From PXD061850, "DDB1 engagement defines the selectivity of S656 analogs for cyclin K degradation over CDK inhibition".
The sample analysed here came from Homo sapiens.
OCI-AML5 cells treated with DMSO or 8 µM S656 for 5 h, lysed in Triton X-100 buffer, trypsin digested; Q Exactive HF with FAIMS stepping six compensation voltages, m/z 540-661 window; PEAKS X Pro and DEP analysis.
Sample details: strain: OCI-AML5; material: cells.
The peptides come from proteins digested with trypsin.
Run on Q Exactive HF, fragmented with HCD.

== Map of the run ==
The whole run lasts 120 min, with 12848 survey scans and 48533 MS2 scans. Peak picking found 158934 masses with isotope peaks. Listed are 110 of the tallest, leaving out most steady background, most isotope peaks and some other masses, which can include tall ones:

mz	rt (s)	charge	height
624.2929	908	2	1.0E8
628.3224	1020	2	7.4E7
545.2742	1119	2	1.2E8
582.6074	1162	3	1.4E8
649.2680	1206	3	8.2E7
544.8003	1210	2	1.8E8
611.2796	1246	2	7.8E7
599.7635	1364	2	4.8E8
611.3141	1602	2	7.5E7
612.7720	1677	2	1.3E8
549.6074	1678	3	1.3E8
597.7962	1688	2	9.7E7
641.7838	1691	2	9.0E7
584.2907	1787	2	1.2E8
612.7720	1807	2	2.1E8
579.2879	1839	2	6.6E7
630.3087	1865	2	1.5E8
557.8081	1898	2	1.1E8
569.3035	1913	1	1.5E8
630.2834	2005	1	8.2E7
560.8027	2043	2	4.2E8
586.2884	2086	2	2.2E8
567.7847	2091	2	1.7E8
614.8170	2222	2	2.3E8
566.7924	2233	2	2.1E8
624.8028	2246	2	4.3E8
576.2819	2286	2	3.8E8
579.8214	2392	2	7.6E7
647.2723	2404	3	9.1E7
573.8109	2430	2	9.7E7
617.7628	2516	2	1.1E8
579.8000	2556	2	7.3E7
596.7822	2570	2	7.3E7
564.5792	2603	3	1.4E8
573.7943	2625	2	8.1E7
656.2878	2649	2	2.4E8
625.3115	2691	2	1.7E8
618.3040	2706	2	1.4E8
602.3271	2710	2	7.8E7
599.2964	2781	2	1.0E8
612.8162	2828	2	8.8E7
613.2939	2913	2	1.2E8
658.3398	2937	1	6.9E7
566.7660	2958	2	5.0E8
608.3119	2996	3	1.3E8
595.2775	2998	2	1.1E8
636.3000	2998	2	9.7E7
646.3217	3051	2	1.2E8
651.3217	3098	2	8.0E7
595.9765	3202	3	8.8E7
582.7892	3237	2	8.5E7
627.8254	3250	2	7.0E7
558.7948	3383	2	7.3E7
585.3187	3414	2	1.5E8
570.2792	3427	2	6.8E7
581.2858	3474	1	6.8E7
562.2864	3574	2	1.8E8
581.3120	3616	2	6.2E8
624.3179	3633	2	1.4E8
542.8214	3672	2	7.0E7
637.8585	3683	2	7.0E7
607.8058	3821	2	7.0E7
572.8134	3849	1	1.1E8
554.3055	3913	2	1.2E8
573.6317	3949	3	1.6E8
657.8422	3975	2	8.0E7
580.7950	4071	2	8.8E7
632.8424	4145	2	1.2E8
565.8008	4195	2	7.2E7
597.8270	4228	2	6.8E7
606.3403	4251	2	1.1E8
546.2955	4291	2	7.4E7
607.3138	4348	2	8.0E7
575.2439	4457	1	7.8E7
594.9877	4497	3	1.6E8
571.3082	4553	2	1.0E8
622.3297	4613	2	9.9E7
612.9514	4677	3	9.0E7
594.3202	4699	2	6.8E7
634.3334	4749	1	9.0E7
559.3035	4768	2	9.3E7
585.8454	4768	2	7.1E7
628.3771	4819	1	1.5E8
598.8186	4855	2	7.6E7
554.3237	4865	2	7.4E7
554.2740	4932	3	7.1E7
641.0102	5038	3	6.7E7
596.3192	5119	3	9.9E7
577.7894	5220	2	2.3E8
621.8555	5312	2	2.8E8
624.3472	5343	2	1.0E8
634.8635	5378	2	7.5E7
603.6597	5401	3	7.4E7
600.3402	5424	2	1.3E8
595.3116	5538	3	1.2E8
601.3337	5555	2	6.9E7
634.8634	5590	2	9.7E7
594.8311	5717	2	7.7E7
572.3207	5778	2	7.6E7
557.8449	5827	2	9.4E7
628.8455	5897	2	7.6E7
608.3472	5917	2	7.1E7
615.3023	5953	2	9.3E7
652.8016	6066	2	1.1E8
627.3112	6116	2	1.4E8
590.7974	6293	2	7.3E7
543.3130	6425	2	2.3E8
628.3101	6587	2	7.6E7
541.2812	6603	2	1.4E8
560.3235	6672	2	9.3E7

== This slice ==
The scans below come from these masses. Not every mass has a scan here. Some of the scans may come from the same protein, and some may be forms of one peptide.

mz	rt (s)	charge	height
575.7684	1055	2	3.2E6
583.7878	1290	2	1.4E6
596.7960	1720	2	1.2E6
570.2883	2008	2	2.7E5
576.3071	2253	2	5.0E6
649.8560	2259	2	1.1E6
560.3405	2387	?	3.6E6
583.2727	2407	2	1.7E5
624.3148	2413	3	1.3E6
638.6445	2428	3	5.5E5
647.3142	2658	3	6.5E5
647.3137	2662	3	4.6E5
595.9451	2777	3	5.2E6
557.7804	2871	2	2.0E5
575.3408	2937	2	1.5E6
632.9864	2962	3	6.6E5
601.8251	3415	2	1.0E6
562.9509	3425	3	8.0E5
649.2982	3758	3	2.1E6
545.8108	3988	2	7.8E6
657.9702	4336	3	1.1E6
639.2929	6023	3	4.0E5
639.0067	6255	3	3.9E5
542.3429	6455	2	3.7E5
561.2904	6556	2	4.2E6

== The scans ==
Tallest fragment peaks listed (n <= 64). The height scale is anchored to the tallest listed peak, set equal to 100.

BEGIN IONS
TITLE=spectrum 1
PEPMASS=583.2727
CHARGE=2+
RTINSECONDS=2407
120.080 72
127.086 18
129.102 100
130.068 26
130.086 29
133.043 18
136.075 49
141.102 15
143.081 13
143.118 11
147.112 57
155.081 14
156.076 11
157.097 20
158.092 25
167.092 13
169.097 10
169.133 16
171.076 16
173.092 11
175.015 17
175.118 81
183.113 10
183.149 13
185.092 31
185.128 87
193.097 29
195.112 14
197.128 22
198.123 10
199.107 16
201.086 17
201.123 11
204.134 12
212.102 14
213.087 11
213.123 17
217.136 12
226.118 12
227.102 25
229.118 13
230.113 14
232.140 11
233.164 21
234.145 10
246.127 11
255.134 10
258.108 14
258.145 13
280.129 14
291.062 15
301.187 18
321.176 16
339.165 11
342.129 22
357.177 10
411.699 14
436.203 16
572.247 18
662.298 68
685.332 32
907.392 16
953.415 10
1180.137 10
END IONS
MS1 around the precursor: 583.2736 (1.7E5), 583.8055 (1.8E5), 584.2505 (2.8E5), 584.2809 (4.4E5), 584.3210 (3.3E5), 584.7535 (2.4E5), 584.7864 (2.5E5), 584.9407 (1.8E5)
Peptide matches:
#1 [Delta:H(2)C(2)]-VSGSFPEDSSK: 0.90
Fragment annotation:
imm(F) 120.080
y1-H2O 129.102
y1-NH3 130.086
y1 147.112
a2 185.128
b2-H2O 195.112
b2 213.123
y2 234.145
y3 321.176
b4-H2O 339.165
PED internal 342.129
b4 357.177
y4 436.203
y6 662.298
y9 953.415

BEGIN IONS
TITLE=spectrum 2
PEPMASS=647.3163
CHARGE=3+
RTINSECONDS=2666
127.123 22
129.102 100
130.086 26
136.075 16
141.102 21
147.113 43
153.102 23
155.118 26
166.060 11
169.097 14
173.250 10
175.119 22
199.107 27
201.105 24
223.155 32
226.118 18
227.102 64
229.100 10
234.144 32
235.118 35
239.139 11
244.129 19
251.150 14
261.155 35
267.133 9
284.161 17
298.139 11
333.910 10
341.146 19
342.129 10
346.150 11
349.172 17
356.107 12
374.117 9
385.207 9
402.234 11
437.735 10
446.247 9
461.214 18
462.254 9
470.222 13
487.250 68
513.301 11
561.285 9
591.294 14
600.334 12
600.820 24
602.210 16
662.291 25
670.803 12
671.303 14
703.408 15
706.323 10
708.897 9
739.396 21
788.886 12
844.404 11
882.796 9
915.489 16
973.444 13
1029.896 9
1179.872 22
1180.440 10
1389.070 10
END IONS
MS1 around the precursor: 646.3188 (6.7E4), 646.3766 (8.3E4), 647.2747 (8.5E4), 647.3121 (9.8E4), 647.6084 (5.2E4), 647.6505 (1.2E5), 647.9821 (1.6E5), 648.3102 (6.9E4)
Peptide matches:
#1 [Delta:H(2)C(2)]-KETKPEPMEEDLPENK: 0.90
Fragment annotation:
a1 127.123
y1-H2O 129.102
y1-NH3 130.086
y1 147.113
b1 155.118
y4(2+) 244.129
y2 261.155
b2-NH3 267.133
b2 284.161
PEN internal 341.146
EED-H2O internal 356.107
EED internal 374.117
b3 385.207
y4-NH3 470.222
y4 487.250
b4 513.301
y5 600.334
PMEED internal 602.210
b11-NH3(2+) 662.291
b11(2+) 670.803
b11(2+) isotope 671.303
b6 739.396
y7 844.404
y8 973.444

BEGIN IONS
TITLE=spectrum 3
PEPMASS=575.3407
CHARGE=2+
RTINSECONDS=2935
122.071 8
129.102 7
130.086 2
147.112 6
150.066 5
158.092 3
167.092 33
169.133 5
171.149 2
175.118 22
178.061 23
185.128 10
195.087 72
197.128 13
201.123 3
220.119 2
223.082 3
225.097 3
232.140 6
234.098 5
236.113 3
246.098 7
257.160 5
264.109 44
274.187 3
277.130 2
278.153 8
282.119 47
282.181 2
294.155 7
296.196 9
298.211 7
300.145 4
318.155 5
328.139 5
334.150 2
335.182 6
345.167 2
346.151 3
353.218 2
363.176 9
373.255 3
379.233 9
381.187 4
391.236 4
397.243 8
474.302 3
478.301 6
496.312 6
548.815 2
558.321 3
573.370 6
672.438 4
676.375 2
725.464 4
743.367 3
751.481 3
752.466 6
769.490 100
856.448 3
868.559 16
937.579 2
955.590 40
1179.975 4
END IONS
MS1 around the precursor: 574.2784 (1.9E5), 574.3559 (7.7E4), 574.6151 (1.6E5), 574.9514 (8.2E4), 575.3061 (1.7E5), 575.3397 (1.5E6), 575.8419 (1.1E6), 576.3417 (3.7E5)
Peptide matches:
#1 GHSVPVVTVVR: 0.99
Fragment annotation:
y1-NH3 158.092
a2 167.092
VP-CO internal 169.133
y1 175.118
b2 195.087
VP internal 197.128
VT internal 201.123
HS internal 225.097
y2-NH3 257.160
b3-H2O 264.109
y2 274.187
b3 282.119
VPV internal 296.196
b4-H2O 363.176
y3 373.255
b4 381.187
PVVT internal 397.243
y4 474.302
y9(2+) 478.301
PVVTV internal 496.312
y5 573.370
y6 672.438
b7 676.375
y7-H2O 751.481
y7-NH3 752.466
y7 769.490
y8 868.559
y9-H2O 937.579
y9 955.590

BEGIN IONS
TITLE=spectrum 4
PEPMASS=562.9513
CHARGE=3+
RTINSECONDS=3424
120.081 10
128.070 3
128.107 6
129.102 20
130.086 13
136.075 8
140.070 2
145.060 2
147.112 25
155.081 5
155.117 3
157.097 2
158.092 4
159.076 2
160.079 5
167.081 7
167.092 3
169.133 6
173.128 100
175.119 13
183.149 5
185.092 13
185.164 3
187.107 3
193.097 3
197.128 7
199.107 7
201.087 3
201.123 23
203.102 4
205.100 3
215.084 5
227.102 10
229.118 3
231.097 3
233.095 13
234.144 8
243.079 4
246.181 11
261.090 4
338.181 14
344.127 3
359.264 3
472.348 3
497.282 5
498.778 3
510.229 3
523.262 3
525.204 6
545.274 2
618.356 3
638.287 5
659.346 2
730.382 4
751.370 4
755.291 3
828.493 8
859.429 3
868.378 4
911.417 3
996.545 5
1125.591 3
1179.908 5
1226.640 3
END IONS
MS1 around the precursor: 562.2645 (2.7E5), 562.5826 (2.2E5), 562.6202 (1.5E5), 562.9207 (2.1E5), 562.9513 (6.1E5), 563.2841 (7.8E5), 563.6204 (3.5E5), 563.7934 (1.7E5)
Peptide matches:
#1 TVEMTEN[Deamidated]GSHQLIVK: 0.95
Fragment annotation:
y1-H2O 129.102
y1-NH3 130.086
GS internal 145.060
y1 147.112
a2 173.128
b2 201.123
TE-CO internal 203.102
MT-CO internal 205.100
MT-H2O internal 215.084
VE internal 229.118
TE internal 231.097
MT internal 233.095
EM-H2O internal 243.079
y2 246.181
EM internal 261.090
y3 359.264
y4 472.348
y9(2+) 498.778
y9 996.545
y10 1125.591
y11 1226.640

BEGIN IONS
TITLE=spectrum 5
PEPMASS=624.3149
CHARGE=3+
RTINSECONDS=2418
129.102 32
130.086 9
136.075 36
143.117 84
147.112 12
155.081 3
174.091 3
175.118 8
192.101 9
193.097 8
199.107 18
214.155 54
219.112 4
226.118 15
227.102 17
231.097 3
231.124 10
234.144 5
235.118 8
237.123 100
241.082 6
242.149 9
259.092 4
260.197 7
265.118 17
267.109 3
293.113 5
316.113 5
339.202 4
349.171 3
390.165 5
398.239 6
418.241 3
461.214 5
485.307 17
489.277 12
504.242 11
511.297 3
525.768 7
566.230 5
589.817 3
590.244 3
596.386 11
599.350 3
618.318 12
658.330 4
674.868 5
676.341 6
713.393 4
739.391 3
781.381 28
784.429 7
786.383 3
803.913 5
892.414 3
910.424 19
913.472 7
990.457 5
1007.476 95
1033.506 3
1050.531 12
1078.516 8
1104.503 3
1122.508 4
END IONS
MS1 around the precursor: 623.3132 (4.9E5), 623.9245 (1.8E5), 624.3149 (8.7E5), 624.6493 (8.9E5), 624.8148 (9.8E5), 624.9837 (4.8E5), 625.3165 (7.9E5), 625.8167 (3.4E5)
Peptide matches:
#1 TYEEGLKHEANNPQLK: 0.99
Fragment annotation:
y1-H2O 129.102
y1-NH3 130.086
imm(Y) 136.075
y1 147.112
a2 237.123
y2 260.197
b2 265.118
EEG internal 316.113
PQL internal 339.202
y4 485.307
y9(2+) 525.768
y10(2+) 589.817
y5 599.350
y12(2+) 674.868
y6 713.393
y13(2+) 739.391
y7 784.429
y14(2+) 803.913
y8 913.472
y9-NH3 1033.506
y9 1050.531

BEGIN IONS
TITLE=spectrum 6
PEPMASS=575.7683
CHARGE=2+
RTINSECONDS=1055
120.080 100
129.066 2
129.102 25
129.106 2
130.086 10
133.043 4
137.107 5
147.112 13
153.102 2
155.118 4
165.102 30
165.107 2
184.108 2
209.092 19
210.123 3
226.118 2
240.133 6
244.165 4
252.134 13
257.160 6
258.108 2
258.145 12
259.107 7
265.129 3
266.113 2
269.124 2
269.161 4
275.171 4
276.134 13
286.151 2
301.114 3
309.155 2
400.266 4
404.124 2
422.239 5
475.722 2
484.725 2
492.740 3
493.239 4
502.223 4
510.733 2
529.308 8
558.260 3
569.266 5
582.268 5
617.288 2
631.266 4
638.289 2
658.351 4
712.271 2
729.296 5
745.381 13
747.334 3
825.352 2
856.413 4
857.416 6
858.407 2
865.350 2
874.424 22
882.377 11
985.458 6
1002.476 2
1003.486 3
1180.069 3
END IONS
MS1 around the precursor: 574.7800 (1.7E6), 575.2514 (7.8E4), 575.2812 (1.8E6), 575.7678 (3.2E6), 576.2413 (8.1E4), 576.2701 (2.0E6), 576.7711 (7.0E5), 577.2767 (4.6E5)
Peptide matches:
#1 [Delta:H(2)C(2)]-NKGNEC[Carbamidomethyl]FQK: 0.90
Fragment annotation:
imm(F) 120.080
y1-H2O 129.102
y1-NH3 130.086
imm(C(cam)) 133.043
y1 147.112
b2-NH3 252.134
y2-H2O 257.160
y2-NH3 258.145
b2 269.161
y2 275.171
b5-H2O(2+) 276.134
GNE internal 301.114
b3-NH3 309.155
NEC[Carbamidomethyl] internal 404.124
y3 422.239
b5 569.266
y4 582.268
b6-NH3 712.271
b6 729.296
y6 825.352
y7-NH3 865.350
y7 882.377

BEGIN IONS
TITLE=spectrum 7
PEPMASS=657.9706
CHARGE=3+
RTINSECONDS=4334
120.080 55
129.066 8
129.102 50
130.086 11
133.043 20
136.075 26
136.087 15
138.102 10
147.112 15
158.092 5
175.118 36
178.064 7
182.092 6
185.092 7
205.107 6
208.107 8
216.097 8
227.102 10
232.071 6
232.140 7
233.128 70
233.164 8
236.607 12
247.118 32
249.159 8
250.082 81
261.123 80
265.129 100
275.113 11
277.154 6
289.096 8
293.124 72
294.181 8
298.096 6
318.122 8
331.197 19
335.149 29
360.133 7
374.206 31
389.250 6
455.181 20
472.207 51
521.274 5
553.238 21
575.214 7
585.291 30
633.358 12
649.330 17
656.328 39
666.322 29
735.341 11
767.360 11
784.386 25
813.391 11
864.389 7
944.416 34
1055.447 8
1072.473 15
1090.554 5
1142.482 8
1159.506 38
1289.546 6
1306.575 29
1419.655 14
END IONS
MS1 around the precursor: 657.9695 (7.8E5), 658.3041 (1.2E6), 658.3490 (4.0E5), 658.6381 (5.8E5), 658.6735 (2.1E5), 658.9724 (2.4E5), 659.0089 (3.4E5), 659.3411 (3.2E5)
Peptide matches:
#1 [Delta:H(2)C(2)]-EHPYLFSQC[Carbamidomethyl]QAIHC[Carbamidomethyl]R: 0.80
#2 something unlisted: 0.20
Fragment annotation:
imm(F) 120.080
imm(C(cam)) 133.043
imm(Y) 136.075
y1-NH3 158.092
y1 175.118
SQ internal 216.097
PY-CO internal 233.128
y3(2+) 236.607
YL-CO internal 249.159
PY internal 261.123
a2 265.129
b2-H2O 275.113
YL internal 277.154
QC[Carbamidomethyl] internal 289.096
b2 293.124
HC[Carbamidomethyl] internal 298.096
y2-NH3 318.122
y2 335.149
C[Carbamidomethyl]QA internal 360.133
PYL internal 374.206
y3-NH3 455.181
y3 472.207
PYLF internal 521.274
b4 553.238
y4 585.291
y5 656.328
b5 666.322
y6-NH3 767.360
y6 784.386
b6 813.391
y7 944.416
y8-NH3 1055.447
y8 1072.473
y9-NH3 1142.482
y9 1159.506
y10-NH3 1289.546
y10 1306.575
y11 1419.655

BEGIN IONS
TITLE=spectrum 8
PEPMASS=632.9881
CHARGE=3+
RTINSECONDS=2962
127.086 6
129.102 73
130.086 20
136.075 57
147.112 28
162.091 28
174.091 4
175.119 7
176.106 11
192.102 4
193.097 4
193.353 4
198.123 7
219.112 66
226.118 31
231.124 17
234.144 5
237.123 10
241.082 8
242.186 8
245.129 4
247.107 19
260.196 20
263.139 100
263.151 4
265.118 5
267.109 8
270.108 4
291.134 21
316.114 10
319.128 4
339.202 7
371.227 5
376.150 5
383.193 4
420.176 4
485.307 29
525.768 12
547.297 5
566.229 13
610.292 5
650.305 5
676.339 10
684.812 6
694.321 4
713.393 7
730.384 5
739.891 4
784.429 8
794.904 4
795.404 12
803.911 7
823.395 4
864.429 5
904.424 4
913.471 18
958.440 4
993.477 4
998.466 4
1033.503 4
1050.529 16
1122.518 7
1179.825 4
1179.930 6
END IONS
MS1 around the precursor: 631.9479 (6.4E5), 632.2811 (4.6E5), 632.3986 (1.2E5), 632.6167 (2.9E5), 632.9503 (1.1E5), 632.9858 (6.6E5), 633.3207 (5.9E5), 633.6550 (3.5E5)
Relative to scan 5, the neutral mass is about 26.02 Da heavier. Recurring here: that scan's y2, y4, y6, y7, y8, y9, y9(2+) and y14(2+). Moved by the same mass: scan 5's b2 to 291.134.
Peptide matches:
#1 [Delta:H(2)C(2)]-TYEEGLKHEANNPQLK: 0.85
#2 something unlisted: 0.15
Fragment annotation:
y1-H2O 129.102
y1-NH3 130.086
imm(Y) 136.075
y1 147.112
PQ-CO internal 198.123
PQ internal 226.118
y2-H2O 242.186
y2 260.196
a2 263.139
HE internal 267.109
b2 291.134
EEG internal 316.114
PQL internal 339.202
y3-NH3 371.227
b3 420.176
y4 485.307
y9(2+) 525.768
y6 713.393
y13-H2O(2+) 730.384
y7 784.429
y14-H2O(2+) 794.904
y14-NH3(2+) 795.404
y14(2+) 803.911
y8 913.471
y9-NH3 1033.503
y9 1050.529

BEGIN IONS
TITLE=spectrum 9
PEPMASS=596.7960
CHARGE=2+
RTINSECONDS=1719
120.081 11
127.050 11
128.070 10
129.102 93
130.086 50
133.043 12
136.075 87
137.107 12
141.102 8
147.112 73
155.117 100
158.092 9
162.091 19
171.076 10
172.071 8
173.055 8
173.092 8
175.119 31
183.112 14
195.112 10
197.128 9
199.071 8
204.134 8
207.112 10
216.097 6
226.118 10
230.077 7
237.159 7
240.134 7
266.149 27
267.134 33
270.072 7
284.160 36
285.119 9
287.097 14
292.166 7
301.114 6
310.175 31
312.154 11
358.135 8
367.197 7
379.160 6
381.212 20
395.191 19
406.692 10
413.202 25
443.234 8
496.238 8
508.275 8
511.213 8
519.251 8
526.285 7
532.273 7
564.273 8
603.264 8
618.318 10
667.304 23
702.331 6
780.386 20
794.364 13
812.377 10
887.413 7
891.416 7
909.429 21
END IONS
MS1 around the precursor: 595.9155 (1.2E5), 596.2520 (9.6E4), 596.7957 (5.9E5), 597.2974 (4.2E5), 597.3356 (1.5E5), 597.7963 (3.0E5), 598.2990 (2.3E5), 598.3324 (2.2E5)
Peptide matches:
#1 [Delta:H(2)C(2)]-EKELGNDAYK: 0.85
#2 something unlisted: 0.15
Fragment annotation:
a1 128.070
y1-H2O 129.102
y1-NH3 130.086
imm(Y) 136.075
y1 147.112
GN internal 172.071
ND internal 230.077
b2-H2O 266.149
b2-NH3 267.134
b2 284.160
GND internal 287.097
y2-H2O 292.166
NDA internal 301.114
y2 310.175
GNDA internal 358.135
y3 381.212
b3-H2O 395.191
b7(2+) 406.692
b3 413.202
y4 496.238
b4-H2O 508.275
b4 526.285
y6 667.304
y7 780.386
b7-H2O 794.364
b7 812.377
y8-H2O 891.416
y8 909.429

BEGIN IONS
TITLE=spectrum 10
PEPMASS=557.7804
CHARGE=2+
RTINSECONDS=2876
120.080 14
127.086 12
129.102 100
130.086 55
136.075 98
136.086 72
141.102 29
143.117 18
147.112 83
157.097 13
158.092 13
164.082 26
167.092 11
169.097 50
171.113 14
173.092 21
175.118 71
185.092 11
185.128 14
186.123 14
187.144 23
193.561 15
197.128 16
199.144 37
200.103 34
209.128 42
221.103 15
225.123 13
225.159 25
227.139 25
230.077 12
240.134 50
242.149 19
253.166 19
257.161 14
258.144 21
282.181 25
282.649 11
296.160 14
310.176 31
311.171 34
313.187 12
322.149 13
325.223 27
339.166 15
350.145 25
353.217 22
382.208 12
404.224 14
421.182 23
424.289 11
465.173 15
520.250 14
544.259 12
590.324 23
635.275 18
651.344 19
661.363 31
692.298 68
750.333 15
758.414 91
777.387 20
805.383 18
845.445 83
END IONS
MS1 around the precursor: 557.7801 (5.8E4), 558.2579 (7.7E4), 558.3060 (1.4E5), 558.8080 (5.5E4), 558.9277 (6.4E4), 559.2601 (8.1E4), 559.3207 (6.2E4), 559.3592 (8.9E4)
Peptide matches:
#1 [Delta:H(2)C(2)]-HGEAVDGLYK: 0.80
#2 something unlisted: 0.20
Fragment annotation:
y1-H2O 129.102
y1-NH3 130.086
imm(Y) 136.075
a1 136.086
y1 147.112
b1 164.082
b2 221.103
y2 310.176
a3 322.149
b3 350.145
b4 421.182
b5 520.250
b6 635.275
b7 692.298
a8 777.387
b8 805.383

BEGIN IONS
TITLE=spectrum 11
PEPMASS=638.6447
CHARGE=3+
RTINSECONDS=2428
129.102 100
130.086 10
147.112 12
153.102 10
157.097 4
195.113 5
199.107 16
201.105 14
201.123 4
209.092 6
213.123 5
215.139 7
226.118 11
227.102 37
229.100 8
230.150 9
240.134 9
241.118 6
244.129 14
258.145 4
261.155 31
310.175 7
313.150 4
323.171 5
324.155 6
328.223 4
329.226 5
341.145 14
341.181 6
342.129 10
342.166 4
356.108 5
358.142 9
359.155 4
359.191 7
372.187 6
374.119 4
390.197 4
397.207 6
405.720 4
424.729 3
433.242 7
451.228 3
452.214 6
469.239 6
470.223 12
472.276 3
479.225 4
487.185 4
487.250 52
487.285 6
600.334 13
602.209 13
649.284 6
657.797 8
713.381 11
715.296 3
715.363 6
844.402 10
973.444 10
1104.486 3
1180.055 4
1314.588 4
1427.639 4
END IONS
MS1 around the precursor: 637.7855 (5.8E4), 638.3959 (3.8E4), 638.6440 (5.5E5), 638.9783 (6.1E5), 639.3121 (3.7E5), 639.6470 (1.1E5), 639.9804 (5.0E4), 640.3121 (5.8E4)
Compared with scan 2, the neutral mass is about 26.01 Da lighter. The peaks in common include scan 2's y1, y2, y4, y4(2+), y5, y7 and y8. Shifted by that mass, divided by the ion's charge: that scan's b2 to 258.145, b3 to 359.191, b4 to 487.285, b6 to 713.381, b11(2+) to 657.797.
Peptide matches:
#1 KETKPEPMEEDLPENK: 0.99
Fragment annotation:
y1-H2O 129.102
y1-NH3 130.086
y1 147.112
PE-CO internal 199.107
PM-CO internal 201.105
PE-H2O internal 209.092
PE internal 227.102
PM internal 229.100
a2 230.150
b2-H2O 240.134
b2-NH3 241.118
y4(2+) 244.129
b2 258.145
y2 261.155
PEP internal 324.155
PEN internal 341.145
b3-H2O 341.181
b3-NH3 342.166
EED-H2O internal 356.108
EPM internal 358.142
b3 359.191
y3-H2O 372.187
EED internal 374.119
y3 390.197
b7-NH3(2+) 397.207
b7(2+) 405.720
y4-H2O 469.239
y4-NH3 470.223
EPME internal 487.185
y4 487.250
b4 487.285
y5 600.334
PMEED internal 602.209
b11-NH3(2+) 649.284
b11(2+) 657.797
b6 713.381
PMEEDL internal 715.296
y6 715.363
y7 844.402
y8 973.444
y9 1104.486
b11 1314.588
y12 1427.639

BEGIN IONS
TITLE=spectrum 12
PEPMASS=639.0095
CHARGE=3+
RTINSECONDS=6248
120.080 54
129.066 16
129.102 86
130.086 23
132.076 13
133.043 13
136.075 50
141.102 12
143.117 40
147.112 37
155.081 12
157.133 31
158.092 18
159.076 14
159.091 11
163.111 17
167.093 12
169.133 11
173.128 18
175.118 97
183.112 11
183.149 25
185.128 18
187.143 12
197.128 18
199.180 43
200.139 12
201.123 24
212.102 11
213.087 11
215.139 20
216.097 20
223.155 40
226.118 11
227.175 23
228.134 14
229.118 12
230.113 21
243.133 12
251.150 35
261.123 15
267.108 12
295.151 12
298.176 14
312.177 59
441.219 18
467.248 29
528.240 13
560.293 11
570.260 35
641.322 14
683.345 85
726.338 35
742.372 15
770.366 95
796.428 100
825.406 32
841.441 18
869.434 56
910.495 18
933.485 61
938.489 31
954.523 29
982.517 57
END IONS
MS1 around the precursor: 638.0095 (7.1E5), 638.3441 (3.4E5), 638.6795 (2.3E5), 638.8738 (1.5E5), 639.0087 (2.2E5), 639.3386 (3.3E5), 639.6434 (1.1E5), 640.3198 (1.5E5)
Peptide matches:
#1 [Delta:H(2)C(2)]-TRDELEVIHLIEEHR: 0.60
#2 something unlisted: 0.40
Fragment annotation:
y1-NH3 158.092
y1 175.118
LI-CO internal 199.180
EV-CO internal 201.123
EL-CO internal 215.139
IH-CO internal 223.155
LI internal 227.175
EV internal 229.118
EL internal 243.133
IH internal 251.150
EH internal 267.108
y2-NH3 295.151
y2 312.177
y3 441.219
y7(2+) 467.248
b4 528.240
b9(2+) 560.293
y4 570.260
b5 641.322
y5 683.345
a6 742.372
b6 770.366
y6 796.428
a7 841.441
b7 869.434
y7 933.485
a8 954.523
b8 982.517

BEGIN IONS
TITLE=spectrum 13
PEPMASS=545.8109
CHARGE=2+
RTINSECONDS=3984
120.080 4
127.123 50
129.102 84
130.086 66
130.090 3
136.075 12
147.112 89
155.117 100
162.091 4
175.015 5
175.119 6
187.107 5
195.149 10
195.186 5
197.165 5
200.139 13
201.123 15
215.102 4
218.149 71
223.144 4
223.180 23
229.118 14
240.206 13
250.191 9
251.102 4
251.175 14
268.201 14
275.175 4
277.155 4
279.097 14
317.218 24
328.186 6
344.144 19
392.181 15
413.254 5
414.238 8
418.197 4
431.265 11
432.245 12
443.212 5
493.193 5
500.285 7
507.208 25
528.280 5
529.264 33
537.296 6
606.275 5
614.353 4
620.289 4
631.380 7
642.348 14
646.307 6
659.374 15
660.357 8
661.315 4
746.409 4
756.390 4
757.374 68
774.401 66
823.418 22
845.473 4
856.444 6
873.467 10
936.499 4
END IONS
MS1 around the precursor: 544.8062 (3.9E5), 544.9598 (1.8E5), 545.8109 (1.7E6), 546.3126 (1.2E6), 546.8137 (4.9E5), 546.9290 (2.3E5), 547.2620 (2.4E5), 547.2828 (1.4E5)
Peptide matches:
#1 [Delta:H(2)C(2)]-KLYDIDVAK: 0.90
Fragment annotation:
a1 127.123
y1-H2O 129.102
y1-NH3 130.086
imm(Y) 136.075
y1 147.112
b1 155.117
DV-CO internal 187.107
y2-H2O 200.139
y2-NH3 201.123
DV internal 215.102
y2 218.149
DI internal 229.118
a2 240.206
b2-H2O 250.191
YD-CO internal 251.102
b2-NH3 251.175
b2 268.201
LY internal 277.155
YD internal 279.097
y3 317.218
IDV internal 328.186
DID internal 344.144
LYD internal 392.181
b3-H2O 413.254
b3-NH3 414.238
b3 431.265
y4 432.245
DIDV internal 443.212
YDID internal 507.208
b4-H2O 528.280
b4-NH3 529.264
precursor-NH3(2+) 537.296
a5 631.380
b5-NH3 642.348
b5 659.374
y6 660.357
a6 746.409
b6-H2O 756.390
b6-NH3 757.374
b6 774.401
y7 823.418
a7 845.473
b7-NH3 856.444
b7 873.467
y8 936.499

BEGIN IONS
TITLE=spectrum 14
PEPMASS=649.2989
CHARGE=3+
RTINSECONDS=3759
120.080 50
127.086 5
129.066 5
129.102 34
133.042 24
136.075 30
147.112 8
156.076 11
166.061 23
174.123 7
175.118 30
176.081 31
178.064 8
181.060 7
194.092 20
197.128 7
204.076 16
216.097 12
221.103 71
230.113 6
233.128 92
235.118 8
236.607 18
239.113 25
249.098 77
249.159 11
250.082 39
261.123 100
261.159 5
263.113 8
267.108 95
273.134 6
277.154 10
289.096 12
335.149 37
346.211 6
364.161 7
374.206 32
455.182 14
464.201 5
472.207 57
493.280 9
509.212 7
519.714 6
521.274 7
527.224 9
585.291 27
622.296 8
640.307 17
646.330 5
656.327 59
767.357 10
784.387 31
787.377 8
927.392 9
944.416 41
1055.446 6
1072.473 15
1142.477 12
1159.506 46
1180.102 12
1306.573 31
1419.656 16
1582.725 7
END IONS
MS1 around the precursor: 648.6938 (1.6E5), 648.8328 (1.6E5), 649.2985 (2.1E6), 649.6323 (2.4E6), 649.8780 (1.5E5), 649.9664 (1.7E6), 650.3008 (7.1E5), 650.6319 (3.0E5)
Peptide matches:
#1 EHPYLFSQC[Carbamidomethyl]QAIHC[Carbamidomethyl]R: 0.99
Fragment annotation:
imm(F) 120.080
imm(C(cam)) 133.042
imm(Y) 136.075
y1 175.118
SQ internal 216.097
PY-CO internal 233.128
HP internal 235.118
y3(2+) 236.607
a2 239.113
b2-H2O 249.098
YL-CO internal 249.159
PY internal 261.123
LF internal 261.159
b2 267.108
YL internal 277.154
QC[Carbamidomethyl] internal 289.096
y2 335.149
b3 364.161
PYL internal 374.206
y3-NH3 455.182
y7-NH3(2+) 464.201
y3 472.207
b4-H2O 509.212
PYLF internal 521.274
b4 527.224
y4 585.291
b5-H2O 622.296
b5 640.307
y5 656.327
y6-NH3 767.357
y6 784.387
b6 787.377
y7-NH3 927.392
y7 944.416
y8-NH3 1055.446
y8 1072.473
y9-NH3 1142.477
y9 1159.506
y10 1306.573
y11 1419.656
y12 1582.725

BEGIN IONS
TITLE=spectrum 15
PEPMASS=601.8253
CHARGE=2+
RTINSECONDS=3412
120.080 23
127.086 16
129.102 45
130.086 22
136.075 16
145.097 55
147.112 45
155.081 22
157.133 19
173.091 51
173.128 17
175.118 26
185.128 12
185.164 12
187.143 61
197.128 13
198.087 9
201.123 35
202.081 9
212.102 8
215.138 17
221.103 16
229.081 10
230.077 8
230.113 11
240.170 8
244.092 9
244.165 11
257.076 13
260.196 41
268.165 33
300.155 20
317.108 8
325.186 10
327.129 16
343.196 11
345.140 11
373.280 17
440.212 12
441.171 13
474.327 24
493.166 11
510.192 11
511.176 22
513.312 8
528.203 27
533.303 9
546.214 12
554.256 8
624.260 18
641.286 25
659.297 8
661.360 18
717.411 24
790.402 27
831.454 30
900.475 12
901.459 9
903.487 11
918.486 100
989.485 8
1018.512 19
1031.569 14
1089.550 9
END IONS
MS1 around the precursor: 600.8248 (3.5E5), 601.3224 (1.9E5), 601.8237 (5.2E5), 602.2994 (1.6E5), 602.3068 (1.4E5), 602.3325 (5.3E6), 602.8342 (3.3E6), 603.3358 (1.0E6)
Peptide matches:
#1 LADIEQSTGIR: 0.90
Fragment annotation:
a2 157.133
y1 175.118
b2 185.128
b3 300.155
y5 533.303
y6 661.360
y7 790.402
y8 903.487
y9 1018.512
y10 1089.550

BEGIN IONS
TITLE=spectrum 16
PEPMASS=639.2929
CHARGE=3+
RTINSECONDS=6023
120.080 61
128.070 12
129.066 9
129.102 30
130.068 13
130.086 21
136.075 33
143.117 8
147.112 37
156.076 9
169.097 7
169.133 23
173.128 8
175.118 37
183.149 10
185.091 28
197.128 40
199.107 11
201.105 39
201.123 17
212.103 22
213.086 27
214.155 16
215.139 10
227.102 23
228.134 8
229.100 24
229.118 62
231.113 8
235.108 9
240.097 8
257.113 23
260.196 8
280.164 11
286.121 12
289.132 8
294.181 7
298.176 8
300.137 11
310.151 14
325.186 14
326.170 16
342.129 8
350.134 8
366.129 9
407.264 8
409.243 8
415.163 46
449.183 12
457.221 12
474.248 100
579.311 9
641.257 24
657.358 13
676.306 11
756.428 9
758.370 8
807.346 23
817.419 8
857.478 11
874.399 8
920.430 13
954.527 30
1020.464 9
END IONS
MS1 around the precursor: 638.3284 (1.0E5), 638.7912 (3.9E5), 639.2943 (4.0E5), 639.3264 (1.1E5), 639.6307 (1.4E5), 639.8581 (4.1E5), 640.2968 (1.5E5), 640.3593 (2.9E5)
Peptide matches:
#1 [Delta:H(2)C(2)]-AMADPEVQQIMSDPAMR: 0.90
Fragment annotation:
y1 175.118
a2 201.105
b2 229.100
y2-NH3 289.132
b3 300.137
PEV internal 326.170
DPE internal 342.129
b4 415.163
y4-NH3 457.221
y4 474.248
b6 641.257
y6 676.306
y7 807.346
y8 920.430

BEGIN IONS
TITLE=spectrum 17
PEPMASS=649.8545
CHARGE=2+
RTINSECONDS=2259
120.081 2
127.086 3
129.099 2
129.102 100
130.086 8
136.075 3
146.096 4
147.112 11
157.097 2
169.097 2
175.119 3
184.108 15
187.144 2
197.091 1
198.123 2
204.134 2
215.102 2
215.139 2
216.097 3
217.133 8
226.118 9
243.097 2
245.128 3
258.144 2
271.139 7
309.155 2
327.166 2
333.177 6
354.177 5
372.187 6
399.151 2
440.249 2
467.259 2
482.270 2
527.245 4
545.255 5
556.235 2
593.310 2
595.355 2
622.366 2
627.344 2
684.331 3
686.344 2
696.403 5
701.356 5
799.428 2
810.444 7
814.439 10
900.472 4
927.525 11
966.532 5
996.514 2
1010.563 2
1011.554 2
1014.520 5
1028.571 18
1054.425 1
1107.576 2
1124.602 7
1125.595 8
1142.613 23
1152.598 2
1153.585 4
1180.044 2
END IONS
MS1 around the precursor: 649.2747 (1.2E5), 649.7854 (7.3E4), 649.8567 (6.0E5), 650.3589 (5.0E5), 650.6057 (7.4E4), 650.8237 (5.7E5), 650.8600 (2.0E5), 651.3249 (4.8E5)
Peptide matches:
#1 [Carbamidomethyl]-VNTLIRPDGEK: 0.80
#2 something unlisted: 0.20
Fragment annotation:
a1 129.102
y1-NH3 130.086
y1 147.112
b1 157.097
TL-CO internal 187.144
TL internal 215.139
NT internal 216.097
y2-H2O 258.144
b2 271.139
y3 333.177
b3-H2O 354.177
b3 372.187
PDGE internal 399.151
b4-H2O 467.259
IRPD internal 482.270
y5-H2O 527.245
y5 545.255
y6-NH3 684.331
y6 701.356
y7 814.439
y8 927.525
b8 966.532
y9-H2O 1010.563
y9 1028.571
y10-H2O 1124.602
y10-NH3 1125.595
y10 1142.613
b10 1152.598

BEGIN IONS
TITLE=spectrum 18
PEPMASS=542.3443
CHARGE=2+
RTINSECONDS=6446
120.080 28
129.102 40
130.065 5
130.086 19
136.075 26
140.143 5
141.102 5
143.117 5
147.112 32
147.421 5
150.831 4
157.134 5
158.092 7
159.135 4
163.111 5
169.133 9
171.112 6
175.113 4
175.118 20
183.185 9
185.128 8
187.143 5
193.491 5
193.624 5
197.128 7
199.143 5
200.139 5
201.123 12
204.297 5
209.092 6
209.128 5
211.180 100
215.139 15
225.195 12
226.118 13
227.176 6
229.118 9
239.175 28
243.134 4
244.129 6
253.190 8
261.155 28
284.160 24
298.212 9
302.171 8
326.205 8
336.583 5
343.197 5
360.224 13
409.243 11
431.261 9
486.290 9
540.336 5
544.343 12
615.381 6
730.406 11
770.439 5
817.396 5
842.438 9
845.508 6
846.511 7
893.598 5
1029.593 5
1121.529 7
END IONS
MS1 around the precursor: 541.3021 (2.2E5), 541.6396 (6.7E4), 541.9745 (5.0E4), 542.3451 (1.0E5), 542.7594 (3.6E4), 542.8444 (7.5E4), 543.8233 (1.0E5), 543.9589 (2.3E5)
Peptide matches:
#1 [Delta:H(2)C(2)]-VLSTLLAVNK: 0.90
Fragment annotation:
y1-H2O 129.102
y1-NH3 130.086
y1 147.112
a2 211.180
b2 239.175
y2-NH3 244.129
y2 261.155
LST-H2O internal 284.160
a3 298.212
LST internal 302.171
b3 326.205
y3-NH3 343.197
y3 360.224
b4-H2O 409.243
y4 431.261
b5 540.336
y5 544.343
y8 845.508

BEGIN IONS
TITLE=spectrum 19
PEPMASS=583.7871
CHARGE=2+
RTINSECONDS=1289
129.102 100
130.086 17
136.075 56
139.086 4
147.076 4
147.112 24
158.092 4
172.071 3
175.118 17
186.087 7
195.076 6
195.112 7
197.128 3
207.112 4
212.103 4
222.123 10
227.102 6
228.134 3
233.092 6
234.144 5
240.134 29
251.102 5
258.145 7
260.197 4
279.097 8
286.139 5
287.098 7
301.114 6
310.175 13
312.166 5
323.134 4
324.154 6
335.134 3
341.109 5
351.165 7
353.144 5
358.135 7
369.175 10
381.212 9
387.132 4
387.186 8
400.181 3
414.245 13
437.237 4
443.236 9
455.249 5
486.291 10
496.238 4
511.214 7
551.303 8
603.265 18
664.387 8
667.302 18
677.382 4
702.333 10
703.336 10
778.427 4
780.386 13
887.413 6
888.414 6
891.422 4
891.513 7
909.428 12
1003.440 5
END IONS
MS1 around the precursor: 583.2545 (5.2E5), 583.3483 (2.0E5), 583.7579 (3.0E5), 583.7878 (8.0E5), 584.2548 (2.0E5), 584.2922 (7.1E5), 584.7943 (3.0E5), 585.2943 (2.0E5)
Against scan 9, this peptide measures about 26.02 Da lighter. Shared peaks include that scan's y1, y2, y3, y4, y6, y7 and y8. Shifted by that mass: scan 9's b2 to 258.145, b3 to 387.186.
Peptide matches:
#1 EKELGNDAYK: 0.99
Fragment annotation:
y1-H2O 129.102
y1-NH3 130.086
imm(Y) 136.075
y1 147.112
b2-H2O 240.134
b2 258.145
GND internal 287.098
NDA internal 301.114
y2 310.175
GNDA internal 358.135
b3-H2O 369.175
y3 381.212
b3 387.186
LGND internal 400.181
y4 496.238
y6 667.302
y7 780.386
y8-H2O 891.422
y8 909.428
b9-NH3 1003.440

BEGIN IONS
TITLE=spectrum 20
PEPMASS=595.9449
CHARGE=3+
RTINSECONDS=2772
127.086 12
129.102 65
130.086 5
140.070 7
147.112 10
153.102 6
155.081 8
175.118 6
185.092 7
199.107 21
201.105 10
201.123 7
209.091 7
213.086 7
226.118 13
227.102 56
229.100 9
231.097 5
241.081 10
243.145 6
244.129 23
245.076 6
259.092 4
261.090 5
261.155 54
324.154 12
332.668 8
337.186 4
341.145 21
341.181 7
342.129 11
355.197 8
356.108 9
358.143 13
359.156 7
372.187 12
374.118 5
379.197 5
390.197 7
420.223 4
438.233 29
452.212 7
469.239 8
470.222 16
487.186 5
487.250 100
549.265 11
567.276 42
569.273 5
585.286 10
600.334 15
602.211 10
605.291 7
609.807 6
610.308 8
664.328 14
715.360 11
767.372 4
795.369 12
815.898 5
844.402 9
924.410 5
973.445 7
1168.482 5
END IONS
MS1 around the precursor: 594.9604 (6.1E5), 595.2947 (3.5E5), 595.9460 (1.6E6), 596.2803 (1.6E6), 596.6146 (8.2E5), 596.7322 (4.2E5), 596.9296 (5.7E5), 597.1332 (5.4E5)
Relative to scan 11, this peptide measures about 128.10 Da lighter. Shared peaks include that scan's y2, y3, y4, y4(2+), y5, y6, y7 and y8. Shifted by that mass: scan 11's b3 to 231.097 (b2 here), b6 to 585.286 (b5 here).
Peptide matches:
#1 ETKPEPMEEDLPENK: 0.99
Fragment annotation:
y1-H2O 129.102
y1-NH3 130.086
y1 147.112
PE-CO internal 199.107
PM-CO internal 201.105
PE-H2O internal 209.091
b2-H2O 213.086
PE internal 227.102
PM internal 229.100
b2 231.097
EE-H2O internal 241.081
y2-H2O 243.145
y4(2+) 244.129
ED internal 245.076
EE internal 259.092
ME internal 261.090
y2 261.155
PEP internal 324.154
b6-H2O(2+) 332.668
KPE-H2O internal 337.186
PEN internal 341.145
b3-H2O 341.181
KPE internal 355.197
EED-H2O internal 356.108
EPM internal 358.143
y3-H2O 372.187
EED internal 374.118
y3 390.197
b4-H2O 438.233
y4-H2O 469.239
y4-NH3 470.222
EPME internal 487.186
y4 487.250
b5-H2O 567.276
b5 585.286
y5 600.334
PMEED internal 602.211
b6-H2O 664.328
y6 715.360
b7-H2O 795.369
y7 844.402
b8-H2O 924.410
y8 973.445
b10-H2O 1168.482

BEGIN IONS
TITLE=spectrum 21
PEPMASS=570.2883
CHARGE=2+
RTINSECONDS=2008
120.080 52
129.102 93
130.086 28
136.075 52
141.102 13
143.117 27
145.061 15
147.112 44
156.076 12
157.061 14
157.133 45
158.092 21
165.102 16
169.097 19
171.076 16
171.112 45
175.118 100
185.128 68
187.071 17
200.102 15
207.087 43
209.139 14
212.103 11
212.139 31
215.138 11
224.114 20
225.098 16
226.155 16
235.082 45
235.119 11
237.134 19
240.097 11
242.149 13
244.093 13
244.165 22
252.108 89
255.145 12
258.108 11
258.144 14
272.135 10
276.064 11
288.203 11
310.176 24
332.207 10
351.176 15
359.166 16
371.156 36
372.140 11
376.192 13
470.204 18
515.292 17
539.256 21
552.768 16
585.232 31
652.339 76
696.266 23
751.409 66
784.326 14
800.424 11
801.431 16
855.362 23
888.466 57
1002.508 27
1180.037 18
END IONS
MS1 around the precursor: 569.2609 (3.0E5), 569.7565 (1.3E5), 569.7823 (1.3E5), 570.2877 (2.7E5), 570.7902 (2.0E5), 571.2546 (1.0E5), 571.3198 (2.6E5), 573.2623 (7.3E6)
Peptide matches:
#1 HNHVLYSNR: 0.99
Fragment annotation:
imm(Y) 136.075
y1-NH3 158.092
y1 175.118
a2 224.114
b2-NH3 235.082
b2 252.108
y2-NH3 272.135
NHV internal 351.176
y3-NH3 359.166
b3-H2O 371.156
b3-NH3 372.140
y3 376.192
y4 539.256
y5 652.339
y6 751.409
y7 888.466
y8 1002.508

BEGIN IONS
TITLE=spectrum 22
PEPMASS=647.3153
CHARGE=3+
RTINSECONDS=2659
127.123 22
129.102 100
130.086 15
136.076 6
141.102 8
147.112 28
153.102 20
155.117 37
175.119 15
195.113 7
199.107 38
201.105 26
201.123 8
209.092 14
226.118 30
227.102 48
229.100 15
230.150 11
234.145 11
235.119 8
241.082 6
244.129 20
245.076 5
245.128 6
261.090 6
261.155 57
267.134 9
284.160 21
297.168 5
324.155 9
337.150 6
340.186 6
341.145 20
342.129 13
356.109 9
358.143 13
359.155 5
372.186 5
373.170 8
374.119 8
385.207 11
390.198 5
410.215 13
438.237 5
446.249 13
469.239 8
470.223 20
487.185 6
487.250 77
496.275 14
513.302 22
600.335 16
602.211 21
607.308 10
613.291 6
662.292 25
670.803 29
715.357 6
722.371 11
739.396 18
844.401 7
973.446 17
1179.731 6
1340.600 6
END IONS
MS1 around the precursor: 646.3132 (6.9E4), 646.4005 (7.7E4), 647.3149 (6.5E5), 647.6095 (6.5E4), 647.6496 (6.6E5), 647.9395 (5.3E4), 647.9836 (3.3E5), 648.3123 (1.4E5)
Same precursor as scan 2 and at about the same time. Recurring here: scan 2's b11(2+), y1, y2, y4, y4(2+), y5, y7 and y8.
Peptide matches:
#1 [Delta:H(2)C(2)]-KETKPEPMEEDLPENK: 0.90
Fragment annotation:
a1 127.123
y1-H2O 129.102
y1-NH3 130.086
y1 147.112
b1 155.117
PE-CO internal 199.107
PM-CO internal 201.105
PE-H2O internal 209.092
PE internal 227.102
PM internal 229.100
TK internal 230.150
y4(2+) 244.129
ED internal 245.076
ME internal 261.090
y2 261.155
b2-NH3 267.134
b2 284.160
b5-NH3(2+) 297.168
PEP internal 324.155
LPE internal 340.186
PEN internal 341.145
EED-H2O internal 356.109
EPM internal 358.143
y3-H2O 372.186
y3-NH3 373.170
EED internal 374.119
b3 385.207
y3 390.198
b7-NH3(2+) 410.215
y4-H2O 469.239
y4-NH3 470.223
EPME internal 487.185
y4 487.250
b4-NH3 496.275
b4 513.302
y5 600.335
PMEED internal 602.211
b10(2+) 613.291
b11-NH3(2+) 662.292
b11(2+) 670.803
y6 715.357
b6-NH3 722.371
b6 739.396
y7 844.401
y8 973.446
b11 1340.600

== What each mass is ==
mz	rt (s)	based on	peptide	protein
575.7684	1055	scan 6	[Delta:H(2)C(2)]-NKGNEC[Carbamidomethyl]FQK	STIP1
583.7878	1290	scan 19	EKELGNDAYK	STIP1
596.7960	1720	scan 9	[Delta:H(2)C(2)]-EKELGNDAYK	STIP1
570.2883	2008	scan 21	HNHVLYSNR	STIP1
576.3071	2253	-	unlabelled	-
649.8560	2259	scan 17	[Carbamidomethyl]-VNTLIRPDGEK (uncertain)	RPL23A, if the peptide is right
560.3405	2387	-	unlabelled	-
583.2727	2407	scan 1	[Delta:H(2)C(2)]-VSGSFPEDSSK	STX7
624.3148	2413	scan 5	TYEEGLKHEANNPQLK	STIP1
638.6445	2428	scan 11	KETKPEPMEEDLPENK	STIP1
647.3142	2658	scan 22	[Delta:H(2)C(2)]-KETKPEPMEEDLPENK	STIP1
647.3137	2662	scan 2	[Delta:H(2)C(2)]-KETKPEPMEEDLPENK	STIP1
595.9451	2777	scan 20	ETKPEPMEEDLPENK	STIP1
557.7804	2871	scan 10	[Delta:H(2)C(2)]-HGEAVDGLYK (uncertain)	DHODH, if the peptide is right
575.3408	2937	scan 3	GHSVPVVTVVR	HTATIP2
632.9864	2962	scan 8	[Delta:H(2)C(2)]-TYEEGLKHEANNPQLK	STIP1
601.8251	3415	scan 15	LADIEQSTGIR	MTR
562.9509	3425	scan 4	TVEMTEN[Deamidated]GSHQLIVK	ARHGEF6
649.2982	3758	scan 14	EHPYLFSQC[Carbamidomethyl]QAIHC[Carbamidomethyl]R	LTA4H
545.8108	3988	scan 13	[Delta:H(2)C(2)]-KLYDIDVAK	RPL23A
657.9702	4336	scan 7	[Delta:H(2)C(2)]-EHPYLFSQC[Carbamidomethyl]QAIHC[Carbamidomethyl]R (uncertain)	LTA4H, if the peptide is right
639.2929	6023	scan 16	[Delta:H(2)C(2)]-AMADPEVQQIMSDPAMR	STIP1
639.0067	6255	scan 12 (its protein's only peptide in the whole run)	[Delta:H(2)C(2)]-TRDELEVIHLIEEHR (uncertain)	RO60, if the peptide is right (rests on one peptide)
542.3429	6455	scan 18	[Delta:H(2)C(2)]-VLSTLLAVNK	ARHGEF6
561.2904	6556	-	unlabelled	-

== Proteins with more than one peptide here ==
- Scans 2, 5, 6, 8, 9, 11, 16, 19, 20, 21 and 22: 7 peptides of Stress-induced-phosphoprotein 1 (STIP1, P31948). These scans cover residues 36-44, 94-109, 207-222, 228-237, 365-373 and 489-505 of its 543 residues.
- Scans 4 and 18: 2 peptides of Rho guanine nucleotide exchange factor 6 (ARHGEF6, Q15052). These scans cover residues 99-108 and 152-166 of its 776 residues.